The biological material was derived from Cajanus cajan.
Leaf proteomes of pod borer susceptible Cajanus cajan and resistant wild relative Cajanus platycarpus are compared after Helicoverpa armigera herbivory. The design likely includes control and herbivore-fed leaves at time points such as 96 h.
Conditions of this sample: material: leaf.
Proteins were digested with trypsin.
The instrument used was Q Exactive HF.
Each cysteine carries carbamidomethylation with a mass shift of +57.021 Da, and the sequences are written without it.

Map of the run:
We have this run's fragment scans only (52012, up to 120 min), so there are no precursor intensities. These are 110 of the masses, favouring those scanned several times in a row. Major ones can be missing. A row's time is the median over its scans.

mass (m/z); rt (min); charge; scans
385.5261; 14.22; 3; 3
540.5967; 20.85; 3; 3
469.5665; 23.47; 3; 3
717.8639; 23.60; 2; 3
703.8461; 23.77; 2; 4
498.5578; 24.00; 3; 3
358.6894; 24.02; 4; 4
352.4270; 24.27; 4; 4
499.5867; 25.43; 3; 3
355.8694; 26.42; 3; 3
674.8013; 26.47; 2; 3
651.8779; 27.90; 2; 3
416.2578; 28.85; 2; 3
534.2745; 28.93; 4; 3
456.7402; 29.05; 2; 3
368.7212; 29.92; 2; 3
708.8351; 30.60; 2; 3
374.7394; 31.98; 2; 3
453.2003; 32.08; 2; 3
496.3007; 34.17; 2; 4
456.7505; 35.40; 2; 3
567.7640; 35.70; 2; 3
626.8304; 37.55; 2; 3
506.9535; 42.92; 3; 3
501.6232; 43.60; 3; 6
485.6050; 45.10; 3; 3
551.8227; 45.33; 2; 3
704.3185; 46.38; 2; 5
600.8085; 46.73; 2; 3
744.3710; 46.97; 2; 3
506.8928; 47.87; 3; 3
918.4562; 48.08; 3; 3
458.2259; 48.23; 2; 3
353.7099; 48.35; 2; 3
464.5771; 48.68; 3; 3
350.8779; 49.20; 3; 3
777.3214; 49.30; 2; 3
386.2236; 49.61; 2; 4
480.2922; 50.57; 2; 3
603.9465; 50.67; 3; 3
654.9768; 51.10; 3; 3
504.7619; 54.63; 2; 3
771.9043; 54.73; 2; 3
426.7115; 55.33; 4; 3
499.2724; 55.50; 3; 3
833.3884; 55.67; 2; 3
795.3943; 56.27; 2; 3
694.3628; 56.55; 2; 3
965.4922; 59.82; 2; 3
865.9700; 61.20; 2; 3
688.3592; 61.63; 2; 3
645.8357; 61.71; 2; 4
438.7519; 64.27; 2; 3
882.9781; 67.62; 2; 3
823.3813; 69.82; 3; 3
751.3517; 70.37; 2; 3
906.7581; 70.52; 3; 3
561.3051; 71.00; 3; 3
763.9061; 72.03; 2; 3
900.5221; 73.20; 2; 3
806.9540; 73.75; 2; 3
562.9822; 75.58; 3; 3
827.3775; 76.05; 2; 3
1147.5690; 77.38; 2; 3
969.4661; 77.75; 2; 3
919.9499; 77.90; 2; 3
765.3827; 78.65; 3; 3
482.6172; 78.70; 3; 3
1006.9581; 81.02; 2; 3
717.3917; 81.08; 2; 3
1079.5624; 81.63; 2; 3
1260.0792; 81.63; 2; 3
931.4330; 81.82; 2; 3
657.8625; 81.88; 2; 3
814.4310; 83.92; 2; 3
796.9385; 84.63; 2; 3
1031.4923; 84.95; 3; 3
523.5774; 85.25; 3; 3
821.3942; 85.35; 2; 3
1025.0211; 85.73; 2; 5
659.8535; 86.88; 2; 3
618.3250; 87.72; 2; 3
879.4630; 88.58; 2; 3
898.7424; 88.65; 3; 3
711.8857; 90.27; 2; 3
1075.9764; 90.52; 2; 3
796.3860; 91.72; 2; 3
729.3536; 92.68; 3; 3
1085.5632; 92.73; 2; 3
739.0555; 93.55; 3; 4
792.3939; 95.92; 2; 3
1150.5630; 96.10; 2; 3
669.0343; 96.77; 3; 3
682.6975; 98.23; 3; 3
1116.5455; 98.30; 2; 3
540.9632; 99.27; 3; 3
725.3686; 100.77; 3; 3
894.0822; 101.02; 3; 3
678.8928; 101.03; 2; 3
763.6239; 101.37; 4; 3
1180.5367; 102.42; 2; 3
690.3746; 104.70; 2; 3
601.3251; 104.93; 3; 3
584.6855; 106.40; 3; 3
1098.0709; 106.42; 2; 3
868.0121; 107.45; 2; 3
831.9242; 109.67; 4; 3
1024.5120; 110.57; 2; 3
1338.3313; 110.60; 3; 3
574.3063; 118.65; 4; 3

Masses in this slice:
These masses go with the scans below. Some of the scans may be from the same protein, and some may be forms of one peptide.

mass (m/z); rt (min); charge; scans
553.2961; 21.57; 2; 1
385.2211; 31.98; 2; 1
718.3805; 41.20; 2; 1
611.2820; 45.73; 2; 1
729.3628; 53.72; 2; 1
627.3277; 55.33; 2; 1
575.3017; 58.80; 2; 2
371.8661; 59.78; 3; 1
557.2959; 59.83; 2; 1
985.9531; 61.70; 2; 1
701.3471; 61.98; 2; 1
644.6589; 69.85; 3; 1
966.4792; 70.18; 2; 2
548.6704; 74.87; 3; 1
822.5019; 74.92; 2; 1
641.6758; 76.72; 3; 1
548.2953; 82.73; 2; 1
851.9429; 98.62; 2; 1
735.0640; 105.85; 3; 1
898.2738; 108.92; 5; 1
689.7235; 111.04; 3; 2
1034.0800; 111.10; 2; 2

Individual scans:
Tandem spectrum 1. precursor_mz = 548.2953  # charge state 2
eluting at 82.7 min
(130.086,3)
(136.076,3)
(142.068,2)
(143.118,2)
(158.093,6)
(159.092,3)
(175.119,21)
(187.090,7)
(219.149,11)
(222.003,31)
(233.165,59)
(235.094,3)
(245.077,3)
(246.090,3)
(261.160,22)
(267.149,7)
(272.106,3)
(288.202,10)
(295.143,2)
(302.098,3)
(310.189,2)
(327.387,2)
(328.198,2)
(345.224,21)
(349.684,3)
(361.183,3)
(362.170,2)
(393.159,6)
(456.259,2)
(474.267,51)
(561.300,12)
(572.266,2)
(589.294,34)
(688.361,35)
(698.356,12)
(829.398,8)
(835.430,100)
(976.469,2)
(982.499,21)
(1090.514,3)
Peak labels: no ion series assigned
Matches: no peptide assigned

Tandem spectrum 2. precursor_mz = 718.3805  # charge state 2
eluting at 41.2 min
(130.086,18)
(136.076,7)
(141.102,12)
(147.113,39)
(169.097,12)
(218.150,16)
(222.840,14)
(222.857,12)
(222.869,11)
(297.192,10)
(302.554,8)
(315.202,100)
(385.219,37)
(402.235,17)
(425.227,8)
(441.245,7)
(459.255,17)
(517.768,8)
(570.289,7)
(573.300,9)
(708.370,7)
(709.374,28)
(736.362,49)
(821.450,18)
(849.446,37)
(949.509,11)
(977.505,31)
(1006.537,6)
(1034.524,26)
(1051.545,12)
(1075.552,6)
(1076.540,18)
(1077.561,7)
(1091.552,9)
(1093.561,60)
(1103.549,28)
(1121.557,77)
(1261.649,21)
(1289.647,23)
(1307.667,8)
Peak labels:
130.086: y1-17
136.076: imm. Y
141.102: internal PA-28
147.113: y1
169.097: internal PA
218.150: y2
297.192: y3-18
315.202: y3
385.219: b3
402.235: y4
425.227: b7(2+)
441.245: y5-18
459.255: y5
517.768: b9(2+)
570.289: y6-17
573.300: b5
708.370: a6
709.374: parent-18(2+)
736.362: b6
821.450: a7
849.446: b7
949.509: a8
977.505: b8
1006.537: a9
1034.524: b9
1051.545: y10
1093.561: a10
1103.549: b10-18
1121.557: b10
1261.649: y12-18
1289.647: b12
Matches:
1) RIDSTYLQGSPAK (almost certain, 99%)
Source protein: peptidylprolyl isomerase (KK1_034970, A0A151RM63)

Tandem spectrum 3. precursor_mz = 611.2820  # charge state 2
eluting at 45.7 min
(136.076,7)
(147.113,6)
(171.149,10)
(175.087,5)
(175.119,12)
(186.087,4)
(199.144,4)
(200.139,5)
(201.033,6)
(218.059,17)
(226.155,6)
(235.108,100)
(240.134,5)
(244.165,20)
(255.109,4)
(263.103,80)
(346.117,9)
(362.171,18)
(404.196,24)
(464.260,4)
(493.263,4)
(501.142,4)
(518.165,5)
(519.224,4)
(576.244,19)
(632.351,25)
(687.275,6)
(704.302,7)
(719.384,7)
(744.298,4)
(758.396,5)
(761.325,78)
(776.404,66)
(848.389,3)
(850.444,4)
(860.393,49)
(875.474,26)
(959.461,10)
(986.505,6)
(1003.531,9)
Peak labels:
147.113: y1
171.149: internal VV-28
186.087: internal GQ
199.144: internal VV
226.155: y2-18
235.108: a2
244.165: y2
263.103: b2
362.171: b3
404.196: y3
519.224: y4
576.244: y5
687.275: y6-17
704.302: y6
744.298: y7-17
761.325: y7
860.393: y8
959.461: y9
Matches:
1) DFVVGQGDCPK (almost certain, 99%)
Source protein: peptidylprolyl isomerase (KK1_034970, A0A151RM63)

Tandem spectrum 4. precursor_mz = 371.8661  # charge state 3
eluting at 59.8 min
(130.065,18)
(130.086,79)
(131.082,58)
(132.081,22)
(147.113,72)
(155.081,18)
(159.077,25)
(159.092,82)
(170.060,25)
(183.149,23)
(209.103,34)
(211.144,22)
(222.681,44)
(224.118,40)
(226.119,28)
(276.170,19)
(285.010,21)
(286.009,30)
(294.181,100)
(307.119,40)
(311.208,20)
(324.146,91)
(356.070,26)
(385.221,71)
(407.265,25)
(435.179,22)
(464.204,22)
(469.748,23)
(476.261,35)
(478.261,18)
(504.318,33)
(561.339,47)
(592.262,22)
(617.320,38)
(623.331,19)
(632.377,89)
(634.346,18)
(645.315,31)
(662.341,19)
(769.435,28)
Peak labels:
130.086: y1-17
131.082: a2
147.113: y1
155.081: internal GP
159.077: b2
159.092: imm. W
183.149: internal PL-28
209.103: internal HA
211.144: internal PL
226.119: internal AGP
276.170: y2-18
294.181: y2
324.146: internal WH
385.221: y7(2+)
407.265: y3
464.204: b4-18
469.748: y8-17(2+)
478.261: y8(2+)
504.318: y4
561.339: y5
592.262: b6-18
632.377: y6
769.435: y7
Matches:
1) GTWHAGPLFK (almost certain, 99%)
Source protein: Ureidoglycolate hydrolase (KK1_007442, A0A151U6A4)

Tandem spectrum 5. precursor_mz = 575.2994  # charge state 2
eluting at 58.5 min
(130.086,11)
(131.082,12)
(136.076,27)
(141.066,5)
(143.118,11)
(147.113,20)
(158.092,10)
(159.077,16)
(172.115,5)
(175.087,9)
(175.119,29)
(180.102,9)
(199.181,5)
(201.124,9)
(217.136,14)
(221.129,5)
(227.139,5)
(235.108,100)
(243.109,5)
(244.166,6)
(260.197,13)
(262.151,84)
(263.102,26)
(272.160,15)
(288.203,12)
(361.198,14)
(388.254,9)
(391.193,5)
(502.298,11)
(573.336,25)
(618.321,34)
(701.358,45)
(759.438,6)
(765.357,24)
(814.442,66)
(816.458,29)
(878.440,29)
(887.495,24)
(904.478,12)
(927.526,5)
Peak labels:
130.086: y1-17
147.113: y1
235.108: a2
243.109: internal ANG
260.197: y2
263.102: b2
388.254: y4
502.298: y5
573.336: y6
759.438: y8
816.458: y9
887.495: y10
Matches:
1) DFAGSVANGALK (almost certain, 98%)
Source protein: Chaperone protein dnaJ (KK1_003041, A0A151SPS5)

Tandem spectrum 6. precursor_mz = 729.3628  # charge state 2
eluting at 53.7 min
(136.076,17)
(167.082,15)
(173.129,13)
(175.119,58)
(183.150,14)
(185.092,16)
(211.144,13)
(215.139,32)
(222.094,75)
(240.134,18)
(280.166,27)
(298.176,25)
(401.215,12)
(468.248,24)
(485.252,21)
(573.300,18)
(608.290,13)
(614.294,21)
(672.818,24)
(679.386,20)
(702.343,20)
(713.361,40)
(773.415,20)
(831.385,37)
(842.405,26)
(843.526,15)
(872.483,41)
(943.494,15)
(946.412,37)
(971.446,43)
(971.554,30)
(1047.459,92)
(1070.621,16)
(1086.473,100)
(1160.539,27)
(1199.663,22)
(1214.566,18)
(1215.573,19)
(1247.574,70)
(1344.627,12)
Peak labels:
167.082: internal PS-18
175.119: y1
183.150: a2
185.092: internal PS
211.144: b2
215.139: internal IT
280.166: b3-18
298.176: b3
401.215: y3
573.300: y5
672.818: y12(2+)
702.343: y6
831.385: y7
946.412: y8
1047.459: y9
1160.539: y10
1247.574: y11
1344.627: y12
Matches:
1) LPSITDEEATPER (almost certain, 99%)
Source protein: AP-1 complex subunit mu-1 (KK1_012412, A0A151TGG6)

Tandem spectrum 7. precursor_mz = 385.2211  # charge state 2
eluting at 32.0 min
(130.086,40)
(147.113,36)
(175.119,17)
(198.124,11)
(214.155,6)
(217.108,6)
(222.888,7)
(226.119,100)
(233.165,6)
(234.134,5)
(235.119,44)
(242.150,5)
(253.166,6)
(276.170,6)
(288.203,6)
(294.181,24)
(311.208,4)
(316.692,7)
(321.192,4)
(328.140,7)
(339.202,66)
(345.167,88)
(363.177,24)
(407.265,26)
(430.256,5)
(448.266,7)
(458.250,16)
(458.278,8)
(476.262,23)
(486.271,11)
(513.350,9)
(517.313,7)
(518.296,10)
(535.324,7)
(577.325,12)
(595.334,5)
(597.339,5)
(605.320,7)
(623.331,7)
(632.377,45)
Against scan 4, this peptide measures about 344.15 Da lighter. The peaks in common include that scan's y1, y2, y3 and y6.
Peak labels:
130.086: y1-17
147.113: y1
226.119: internal AGP
276.170: y2-18
294.181: y2
316.692: y6(2+)
339.202: internal AGPL
345.167: b4-18
363.177: b4
407.265: y3
448.266: a5
458.250: b5-18
476.262: b5
595.334: a6
605.320: b6-18
623.331: b6
632.377: y6
Matches:
1) HAGPLFK (highly likely, 90%)
Source protein: Ureidoglycolate hydrolase (KK1_007442, A0A151U6A4)

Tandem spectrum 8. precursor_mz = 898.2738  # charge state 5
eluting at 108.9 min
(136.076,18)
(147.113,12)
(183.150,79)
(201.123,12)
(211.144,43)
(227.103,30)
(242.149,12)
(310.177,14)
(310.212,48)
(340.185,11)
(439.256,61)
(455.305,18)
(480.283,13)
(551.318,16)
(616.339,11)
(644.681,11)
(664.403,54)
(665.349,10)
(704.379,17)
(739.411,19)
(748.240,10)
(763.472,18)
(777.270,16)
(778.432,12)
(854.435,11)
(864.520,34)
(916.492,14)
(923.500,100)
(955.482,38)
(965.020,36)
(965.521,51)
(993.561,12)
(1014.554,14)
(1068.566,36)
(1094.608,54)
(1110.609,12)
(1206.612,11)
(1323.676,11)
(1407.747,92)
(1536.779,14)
Peak labels: no ion series assigned
Matches: unassigned

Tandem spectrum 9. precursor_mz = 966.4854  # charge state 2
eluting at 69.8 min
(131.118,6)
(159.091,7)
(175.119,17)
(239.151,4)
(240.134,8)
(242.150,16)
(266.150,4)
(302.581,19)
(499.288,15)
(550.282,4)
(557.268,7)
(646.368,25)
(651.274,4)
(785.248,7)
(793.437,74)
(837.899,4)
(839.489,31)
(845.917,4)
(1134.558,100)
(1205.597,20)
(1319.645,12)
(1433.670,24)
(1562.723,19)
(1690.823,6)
Peak labels:
175.119: y1
242.150: b2
499.288: b4
646.368: y5
793.437: y6
845.917: y14(2+)
1134.558: y9
1205.597: y10
1319.645: y11
1562.723: y13
1690.823: y14
Matches:
1) IQKENNAPEDFPNFIR (almost certain, 99%)
Source protein: peptidylprolyl isomerase (KK1_034970, A0A151RM63)

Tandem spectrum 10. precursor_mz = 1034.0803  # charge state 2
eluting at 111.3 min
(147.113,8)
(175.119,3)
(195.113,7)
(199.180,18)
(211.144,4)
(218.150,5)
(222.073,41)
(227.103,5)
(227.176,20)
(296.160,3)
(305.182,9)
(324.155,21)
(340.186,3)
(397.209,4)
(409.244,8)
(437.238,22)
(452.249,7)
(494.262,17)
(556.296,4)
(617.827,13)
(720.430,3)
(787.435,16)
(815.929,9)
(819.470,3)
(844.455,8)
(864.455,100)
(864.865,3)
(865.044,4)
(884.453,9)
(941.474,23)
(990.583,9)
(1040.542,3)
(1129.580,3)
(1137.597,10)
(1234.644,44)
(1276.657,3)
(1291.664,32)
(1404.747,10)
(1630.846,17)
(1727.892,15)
Peak labels:
147.113: y1
195.113: internal PP
199.180: a2
211.144: internal IP
218.150: y2
227.103: internal PE
227.176: b2
305.182: y3
324.155: internal PPE
340.186: internal PEL
397.209: internal PELG
437.238: internal IPPE
452.249: y4
494.262: internal PPELG
617.827: y12(2+)
815.929: y16(2+)
864.455: y17(2+)
884.453: y8
941.474: y9
1040.542: y10
1137.597: y11
1234.644: y12
1291.664: y13
1404.747: y14
1630.846: y16
1727.892: y17
Matches:
1) IIIPPELGPPVGPSTFFSAK (almost certain, 99%)
Source protein: peptidylprolyl isomerase (KK1_034970, A0A151RM63)

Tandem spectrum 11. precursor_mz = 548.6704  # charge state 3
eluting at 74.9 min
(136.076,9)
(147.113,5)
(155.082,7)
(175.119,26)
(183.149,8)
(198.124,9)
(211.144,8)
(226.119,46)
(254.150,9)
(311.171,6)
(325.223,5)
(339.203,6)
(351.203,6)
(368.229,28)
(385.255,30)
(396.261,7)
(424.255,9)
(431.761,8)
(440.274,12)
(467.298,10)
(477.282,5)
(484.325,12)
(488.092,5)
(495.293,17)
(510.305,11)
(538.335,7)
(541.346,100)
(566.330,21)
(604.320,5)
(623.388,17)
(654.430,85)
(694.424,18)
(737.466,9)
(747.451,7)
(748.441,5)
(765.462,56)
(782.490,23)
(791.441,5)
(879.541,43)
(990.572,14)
Peak labels:
155.082: internal PG
175.119: y1
183.149: internal PL-28
198.124: internal PQ-28
211.144: internal PL
226.119: internal PQ
254.150: internal PGV
311.171: internal PGVG
339.203: b8-17(2+)
368.229: y3-17
385.255: y3
424.255: internal PGVGL
431.761: b10(2+)
440.274: y8(2+)
467.298: y4-17
484.325: y4
495.293: internal PQIGV
510.305: b6
541.346: y5
623.388: b7
654.430: y6
694.424: b8
737.466: a9
747.451: b9-18
748.441: b9-17
765.462: b9
782.490: y7
879.541: y8
990.572: b11
Matches:
1) KAPGVGLAAPQIGVPLR (almost certain, 99%)
Source protein: Peptide deformylase (KK1_000192, A0A151SGS7)

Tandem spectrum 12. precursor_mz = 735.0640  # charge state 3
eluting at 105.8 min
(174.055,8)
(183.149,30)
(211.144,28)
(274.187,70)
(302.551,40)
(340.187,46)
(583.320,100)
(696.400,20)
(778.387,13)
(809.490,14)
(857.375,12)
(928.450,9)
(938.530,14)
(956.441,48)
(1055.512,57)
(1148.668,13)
Peak labels:
183.149: internal PL-28
211.144: internal PL
274.187: y2
340.187: y6-17(2+)
583.320: y5
696.400: y6
809.490: y7
857.375: b8
928.450: a9
938.530: y8
956.441: b9
1055.512: b10
1148.668: y10
Matches:
1) FTDHGIEGVVPLELLPPDVR (highly likely, 90%)
Source protein: THO complex subunit 1 (KK1_036645, A0A151RHC3)

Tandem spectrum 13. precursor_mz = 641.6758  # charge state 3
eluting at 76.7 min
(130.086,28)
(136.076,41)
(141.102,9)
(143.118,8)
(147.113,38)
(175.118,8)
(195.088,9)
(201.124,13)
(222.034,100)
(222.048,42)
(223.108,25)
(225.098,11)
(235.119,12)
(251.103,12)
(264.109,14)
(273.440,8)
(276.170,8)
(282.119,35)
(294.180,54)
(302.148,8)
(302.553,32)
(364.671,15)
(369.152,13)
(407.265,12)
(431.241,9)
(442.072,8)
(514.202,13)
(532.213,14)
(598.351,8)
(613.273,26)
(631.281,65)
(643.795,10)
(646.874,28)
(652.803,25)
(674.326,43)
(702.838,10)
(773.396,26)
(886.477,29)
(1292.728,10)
Peak labels:
130.086: y1-17
136.076: imm. Y
147.113: y1
195.088: internal GH
223.108: internal SY-28
225.098: internal HS
235.119: internal PH
251.103: internal SY
264.109: b3-18
276.170: y2-18
282.119: b3
294.180: y2
364.671: b7(2+)
369.152: b4
407.265: y3
431.241: internal VPPH
514.202: b5-18
532.213: b5
598.351: y10(2+)
613.273: b6-18
631.281: b6
643.795: b12-18(2+)
646.874: y11(2+)
652.803: b12(2+)
674.326: internal PPHVQD
1292.728: y11
Matches:
1) SGHSYVPPHVQDVLLFK (almost certain, 99%)
Source protein: Ureidoglycolate hydrolase (KK1_007442, A0A151U6A4)

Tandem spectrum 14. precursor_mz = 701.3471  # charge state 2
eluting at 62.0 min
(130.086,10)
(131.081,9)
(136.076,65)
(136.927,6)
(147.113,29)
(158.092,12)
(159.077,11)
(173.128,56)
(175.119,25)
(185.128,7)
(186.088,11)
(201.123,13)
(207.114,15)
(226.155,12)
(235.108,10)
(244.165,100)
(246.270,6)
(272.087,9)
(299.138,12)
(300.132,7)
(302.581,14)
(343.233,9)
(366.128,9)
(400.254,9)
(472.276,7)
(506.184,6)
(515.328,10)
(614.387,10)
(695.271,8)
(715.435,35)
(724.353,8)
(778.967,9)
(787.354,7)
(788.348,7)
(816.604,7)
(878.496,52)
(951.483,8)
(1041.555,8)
Peak labels:
130.086: y1-17
131.081: a2
136.076: imm. Y
147.113: y1
159.077: b2
226.155: y2-18
244.165: y2
343.233: y3
366.128: internal SDY
400.254: y4
506.184: b5-18
614.387: y6
715.435: y7
878.496: y8
1041.555: y9
Matches:
1) ASSDYYTTLGVPK (almost certain, 99%)
Source protein: Chaperone protein dnaJ (KK1_003041, A0A151SPS5)

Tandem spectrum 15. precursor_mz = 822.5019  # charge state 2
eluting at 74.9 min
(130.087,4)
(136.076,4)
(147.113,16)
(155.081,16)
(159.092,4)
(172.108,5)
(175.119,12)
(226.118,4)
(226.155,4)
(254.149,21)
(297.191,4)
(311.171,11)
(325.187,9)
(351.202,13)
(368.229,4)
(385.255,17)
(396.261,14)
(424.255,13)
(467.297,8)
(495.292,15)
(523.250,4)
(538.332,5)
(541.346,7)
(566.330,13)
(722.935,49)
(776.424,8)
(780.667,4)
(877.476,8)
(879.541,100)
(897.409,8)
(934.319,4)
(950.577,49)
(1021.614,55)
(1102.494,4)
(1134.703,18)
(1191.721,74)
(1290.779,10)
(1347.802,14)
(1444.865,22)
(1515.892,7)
The same neutral mass as scan 11, in a different charge state and at about the same time. Recurring here: that scan's y1, y3, y5 and y8.
Peak labels:
155.081: internal PG
175.119: y1
226.118: internal PQ
254.149: internal PGV
297.191: b3
311.171: internal PGVG
325.187: internal APGV
368.229: y3-17
385.255: y3
424.255: internal PGVGL
467.297: y4-17
495.292: internal PQIGV
541.346: y5
722.935: y15(2+)
879.541: y8
950.577: y9
1021.614: y10
1134.703: y11
1191.721: y12
1290.779: y13
1347.802: y14
1444.865: y15
1515.892: y16
Matches:
1) KAPGVGLAAPQIGVPLR (almost certain, 99%)
Source protein: Peptide deformylase (KK1_000192, A0A151SGS7)

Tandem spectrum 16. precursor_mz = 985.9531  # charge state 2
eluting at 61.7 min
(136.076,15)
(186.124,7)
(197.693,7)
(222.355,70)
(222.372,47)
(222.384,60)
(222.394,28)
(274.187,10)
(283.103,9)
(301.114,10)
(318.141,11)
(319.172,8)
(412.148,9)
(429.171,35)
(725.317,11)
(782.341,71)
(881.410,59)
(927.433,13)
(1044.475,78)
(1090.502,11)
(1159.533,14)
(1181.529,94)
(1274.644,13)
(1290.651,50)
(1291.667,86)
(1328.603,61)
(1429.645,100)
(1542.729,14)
Peak labels:
136.076: imm. Y
283.103: b3-18
301.114: b3
319.172: y3
412.148: b4-17
429.171: b4
725.317: y6
782.341: y7
881.410: y8
927.433: b8
1044.475: y9
1090.502: b9
1181.529: y10
1328.603: y11
1429.645: y12
1542.729: y13
Matches:
1) DGQQITFHYVGYNESGR (almost certain, 99%)
Source protein: peptidylprolyl isomerase (KK1_034970, A0A151RM63)

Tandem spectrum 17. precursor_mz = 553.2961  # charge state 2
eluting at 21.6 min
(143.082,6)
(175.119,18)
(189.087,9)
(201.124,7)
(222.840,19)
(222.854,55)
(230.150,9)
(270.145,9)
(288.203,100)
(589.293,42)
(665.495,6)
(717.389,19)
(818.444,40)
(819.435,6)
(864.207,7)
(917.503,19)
Peak labels:
175.119: y1
189.087: b2
201.124: internal TV
230.150: internal TK
270.145: b3-18
288.203: y2
589.293: y5
717.389: y6
818.444: y7
917.503: y8
Matches:
1) STVTKGEDIR (almost certain, 99%)
Source protein: Chaperone protein dnaJ (KK1_003041, A0A151SPS5)

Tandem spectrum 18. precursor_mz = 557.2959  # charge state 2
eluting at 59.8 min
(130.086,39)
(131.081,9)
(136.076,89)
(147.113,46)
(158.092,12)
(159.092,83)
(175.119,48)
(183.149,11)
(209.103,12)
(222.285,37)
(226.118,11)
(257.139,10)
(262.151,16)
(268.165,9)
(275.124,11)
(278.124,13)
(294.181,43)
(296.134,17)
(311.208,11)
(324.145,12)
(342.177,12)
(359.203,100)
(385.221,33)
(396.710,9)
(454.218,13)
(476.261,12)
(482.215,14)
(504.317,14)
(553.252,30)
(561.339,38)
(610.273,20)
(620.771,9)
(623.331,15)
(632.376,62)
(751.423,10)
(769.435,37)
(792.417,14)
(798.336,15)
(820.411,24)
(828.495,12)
The same neutral mass as scan 4, at another charge and at about the same time. Recurring here: that scan's y1, y2, y4, y5, y6, y7 and y7(2+).
Peak labels:
130.086: y1-17
131.081: a2
147.113: y1
159.092: imm. W
209.103: internal HA
226.118: internal AGP
268.165: internal GPL
294.181: y2
324.145: internal WH
385.221: y7(2+)
454.218: a4
482.215: b4
504.317: y4
553.252: b5
561.339: y5
610.273: b6
632.376: y6
769.435: y7
792.417: a8
820.411: b8
Matches:
1) GTWHAGPLFK (almost certain, 99%)
Source protein: Ureidoglycolate hydrolase (KK1_007442, A0A151U6A4)

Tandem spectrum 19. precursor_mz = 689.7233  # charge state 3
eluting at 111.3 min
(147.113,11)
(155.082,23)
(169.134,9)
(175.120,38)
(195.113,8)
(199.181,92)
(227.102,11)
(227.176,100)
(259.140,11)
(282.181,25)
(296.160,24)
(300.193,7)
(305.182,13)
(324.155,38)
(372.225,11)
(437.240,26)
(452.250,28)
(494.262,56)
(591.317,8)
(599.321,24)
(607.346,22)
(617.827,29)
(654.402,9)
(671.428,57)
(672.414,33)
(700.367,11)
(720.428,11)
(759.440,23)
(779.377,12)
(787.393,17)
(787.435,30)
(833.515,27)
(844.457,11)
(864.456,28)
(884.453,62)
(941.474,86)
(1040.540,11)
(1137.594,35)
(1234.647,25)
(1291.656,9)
Same neutral mass as scan 10, in a different charge state and at about the same time. Shared peaks include that scan's y4, y8, y9, y10, y11, y12, y12(2+) and y17(2+).
Peak labels:
147.113: y1
155.082: internal GP
195.113: internal PP
199.181: a2
227.102: internal PE
227.176: b2
305.182: y3
324.155: internal PPE
437.240: internal IPPE
452.250: y4
494.262: internal PPELG
591.317: internal PPELGP
599.321: y5
617.827: y12(2+)
700.367: y6
787.393: y7
833.515: b8
864.456: y17(2+)
884.453: y8
941.474: y9
1040.540: y10
1137.594: y11
1234.647: y12
Matches:
1) IIIPPELGPPVGPSTFFSAK (almost certain, 99%)
Source protein: peptidylprolyl isomerase (KK1_034970, A0A151RM63)

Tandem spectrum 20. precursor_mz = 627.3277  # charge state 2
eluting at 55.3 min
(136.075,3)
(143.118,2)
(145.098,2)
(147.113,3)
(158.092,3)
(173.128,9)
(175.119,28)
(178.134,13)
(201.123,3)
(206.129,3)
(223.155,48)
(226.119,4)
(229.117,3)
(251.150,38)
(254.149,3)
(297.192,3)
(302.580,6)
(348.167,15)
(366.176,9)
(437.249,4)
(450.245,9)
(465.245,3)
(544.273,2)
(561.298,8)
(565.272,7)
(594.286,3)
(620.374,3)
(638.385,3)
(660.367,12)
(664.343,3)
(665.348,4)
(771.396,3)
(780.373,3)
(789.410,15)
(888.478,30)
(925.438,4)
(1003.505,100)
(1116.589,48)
Peak labels:
158.092: y1-17
173.128: internal VT-28
175.119: y1
201.123: internal VT
223.155: a2
229.117: internal LD
251.150: b2
348.167: b3-18
366.176: b3
437.249: a4
465.245: b4
544.273: y5-17
561.298: y5
594.286: b5
660.367: y6
771.396: y7-18
789.410: y7
888.478: y8
1003.505: y9
1116.589: y10
Matches:
1) HLDVEVTGLDR (almost certain, 99%)
Source protein: Peptide deformylase (KK1_000192, A0A151SGS7)

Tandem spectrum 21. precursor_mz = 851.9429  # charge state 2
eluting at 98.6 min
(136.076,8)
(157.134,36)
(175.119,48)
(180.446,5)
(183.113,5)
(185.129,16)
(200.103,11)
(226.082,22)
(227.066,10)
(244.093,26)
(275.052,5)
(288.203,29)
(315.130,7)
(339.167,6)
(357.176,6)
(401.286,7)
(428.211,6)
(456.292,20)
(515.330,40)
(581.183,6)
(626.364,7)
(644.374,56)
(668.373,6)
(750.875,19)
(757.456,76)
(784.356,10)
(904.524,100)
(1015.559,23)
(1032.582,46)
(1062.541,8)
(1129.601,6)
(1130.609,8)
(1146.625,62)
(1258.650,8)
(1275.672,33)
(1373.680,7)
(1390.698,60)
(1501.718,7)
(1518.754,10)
Peak labels:
157.134: a2
175.119: y1
185.129: b2
200.103: internal AQ
244.093: internal QD
288.203: y2
315.130: internal AQD
339.167: internal LEN-18
357.176: internal LEN
401.286: y3
428.211: b4
515.330: y4
626.364: y5-18
644.374: y5
750.875: y12-18(2+)
757.456: y6
904.524: y7
1015.559: y8-17
1032.582: y8
1129.601: y9-17
1130.609: y9-17 isotope
1146.625: y9
1258.650: y10-17
1275.672: y10
1373.680: y11-17
1390.698: y11
1501.718: y12-17
1518.754: y12
Matches:
1) LAQDENQFLENILR (almost certain, 99%)
Source protein: THO complex subunit 1 (KK1_036645, A0A151RHC3)

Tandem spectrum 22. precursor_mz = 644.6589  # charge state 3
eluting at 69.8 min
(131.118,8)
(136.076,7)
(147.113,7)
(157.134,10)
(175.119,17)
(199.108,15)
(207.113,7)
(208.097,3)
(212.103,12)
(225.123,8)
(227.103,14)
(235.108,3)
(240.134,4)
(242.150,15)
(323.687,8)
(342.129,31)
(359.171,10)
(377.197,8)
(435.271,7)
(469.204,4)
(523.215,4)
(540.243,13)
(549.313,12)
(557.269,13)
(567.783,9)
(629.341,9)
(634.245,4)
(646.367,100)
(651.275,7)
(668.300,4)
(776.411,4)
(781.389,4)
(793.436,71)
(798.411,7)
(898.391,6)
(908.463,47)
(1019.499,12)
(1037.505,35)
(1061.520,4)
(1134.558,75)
Same neutral mass as scan 9, in a different charge state and at about the same time. Recurring here: scan 9's b2, y1, y5, y6 and y9.
Peak labels:
175.119: y1
199.108: internal PE-28
212.103: internal PN
225.123: b2-17
227.103: internal PE
242.150: b2
323.687: y5(2+)
342.129: internal PED
359.171: internal FPN
435.271: y3
549.313: y4
567.783: y9(2+)
629.341: y5-17
646.367: y5
776.411: y6-17
781.389: b7-17
793.436: y6
798.411: b7
908.463: y7
1019.499: y8-18
1037.505: y8
1134.558: y9
Matches:
1) IQKENNAPEDFPNFIR (almost certain, 99%)
Source protein: peptidylprolyl isomerase (KK1_034970, A0A151RM63)

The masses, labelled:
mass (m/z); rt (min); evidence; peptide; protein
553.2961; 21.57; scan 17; STVTKGEDIR; Chaperone protein dnaJ (A0A151SPS5)
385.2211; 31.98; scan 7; HAGPLFK; Ureidoglycolate hydrolase (A0A151U6A4)
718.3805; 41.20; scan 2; RIDSTYLQGSPAK; peptidylprolyl isomerase (A0A151RM63)
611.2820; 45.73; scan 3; DFVVGQGDCPK; peptidylprolyl isomerase (A0A151RM63)
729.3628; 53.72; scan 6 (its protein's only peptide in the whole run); LPSITDEEATPER; AP-1 complex subunit mu-1 (A0A151TGG6) (rests on one peptide)
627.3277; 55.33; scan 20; HLDVEVTGLDR; Peptide deformylase (A0A151SGS7)
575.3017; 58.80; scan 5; DFAGSVANGALK; Chaperone protein dnaJ (A0A151SPS5)
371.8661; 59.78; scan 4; GTWHAGPLFK; Ureidoglycolate hydrolase (A0A151U6A4)
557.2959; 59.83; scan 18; GTWHAGPLFK; Ureidoglycolate hydrolase (A0A151U6A4)
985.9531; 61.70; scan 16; DGQQITFHYVGYNESGR; peptidylprolyl isomerase (A0A151RM63)
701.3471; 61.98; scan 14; ASSDYYTTLGVPK; Chaperone protein dnaJ (A0A151SPS5)
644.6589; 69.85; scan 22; IQKENNAPEDFPNFIR; peptidylprolyl isomerase (A0A151RM63)
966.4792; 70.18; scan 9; IQKENNAPEDFPNFIR; peptidylprolyl isomerase (A0A151RM63)
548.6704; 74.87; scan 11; KAPGVGLAAPQIGVPLR; Peptide deformylase (A0A151SGS7)
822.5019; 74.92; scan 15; KAPGVGLAAPQIGVPLR; Peptide deformylase (A0A151SGS7)
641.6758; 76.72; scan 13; SGHSYVPPHVQDVLLFK; Ureidoglycolate hydrolase (A0A151U6A4)
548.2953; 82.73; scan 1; unknown; -
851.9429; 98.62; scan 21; LAQDENQFLENILR; THO complex subunit 1 (A0A151RHC3)
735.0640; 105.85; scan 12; FTDHGIEGVVPLELLPPDVR; THO complex subunit 1 (A0A151RHC3)
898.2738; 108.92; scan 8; unknown; -
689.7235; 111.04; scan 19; IIIPPELGPPVGPSTFFSAK; peptidylprolyl isomerase (A0A151RM63)
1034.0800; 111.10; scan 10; IIIPPELGPPVGPSTFFSAK; peptidylprolyl isomerase (A0A151RM63)

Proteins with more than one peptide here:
- Scans 2, 3, 9, 10, 16, 19 and 22: 5 peptides of peptidylprolyl isomerase (KK1_034970, A0A151RM63). These scans cover residues 97-112, 136-176 and 203-222 of its 251 residues.
- Scans 4, 7, 13 and 18: 3 peptides of Ureidoglycolate hydrolase (KK1_007442, A0A151U6A4). These scans cover residues 113-129 and 141-150 of its 186 residues.
- Scans 5, 14 and 17: 3 peptides of Chaperone protein dnaJ (KK1_003041, A0A151SPS5). These scans cover residues 62-74, 177-186 and 474-485 of its 491 residues.
- Scans 11, 15 and 20: 2 peptides of Peptide deformylase (KK1_000192, A0A151SGS7). These scans cover residues 7-23 and 87-97 of its 155 residues.
- Scans 12 and 21: 2 peptides of THO complex subunit 1 (KK1_036645, A0A151RHC3). These scans cover residues 68-81 and 507-526 of its 636 residues.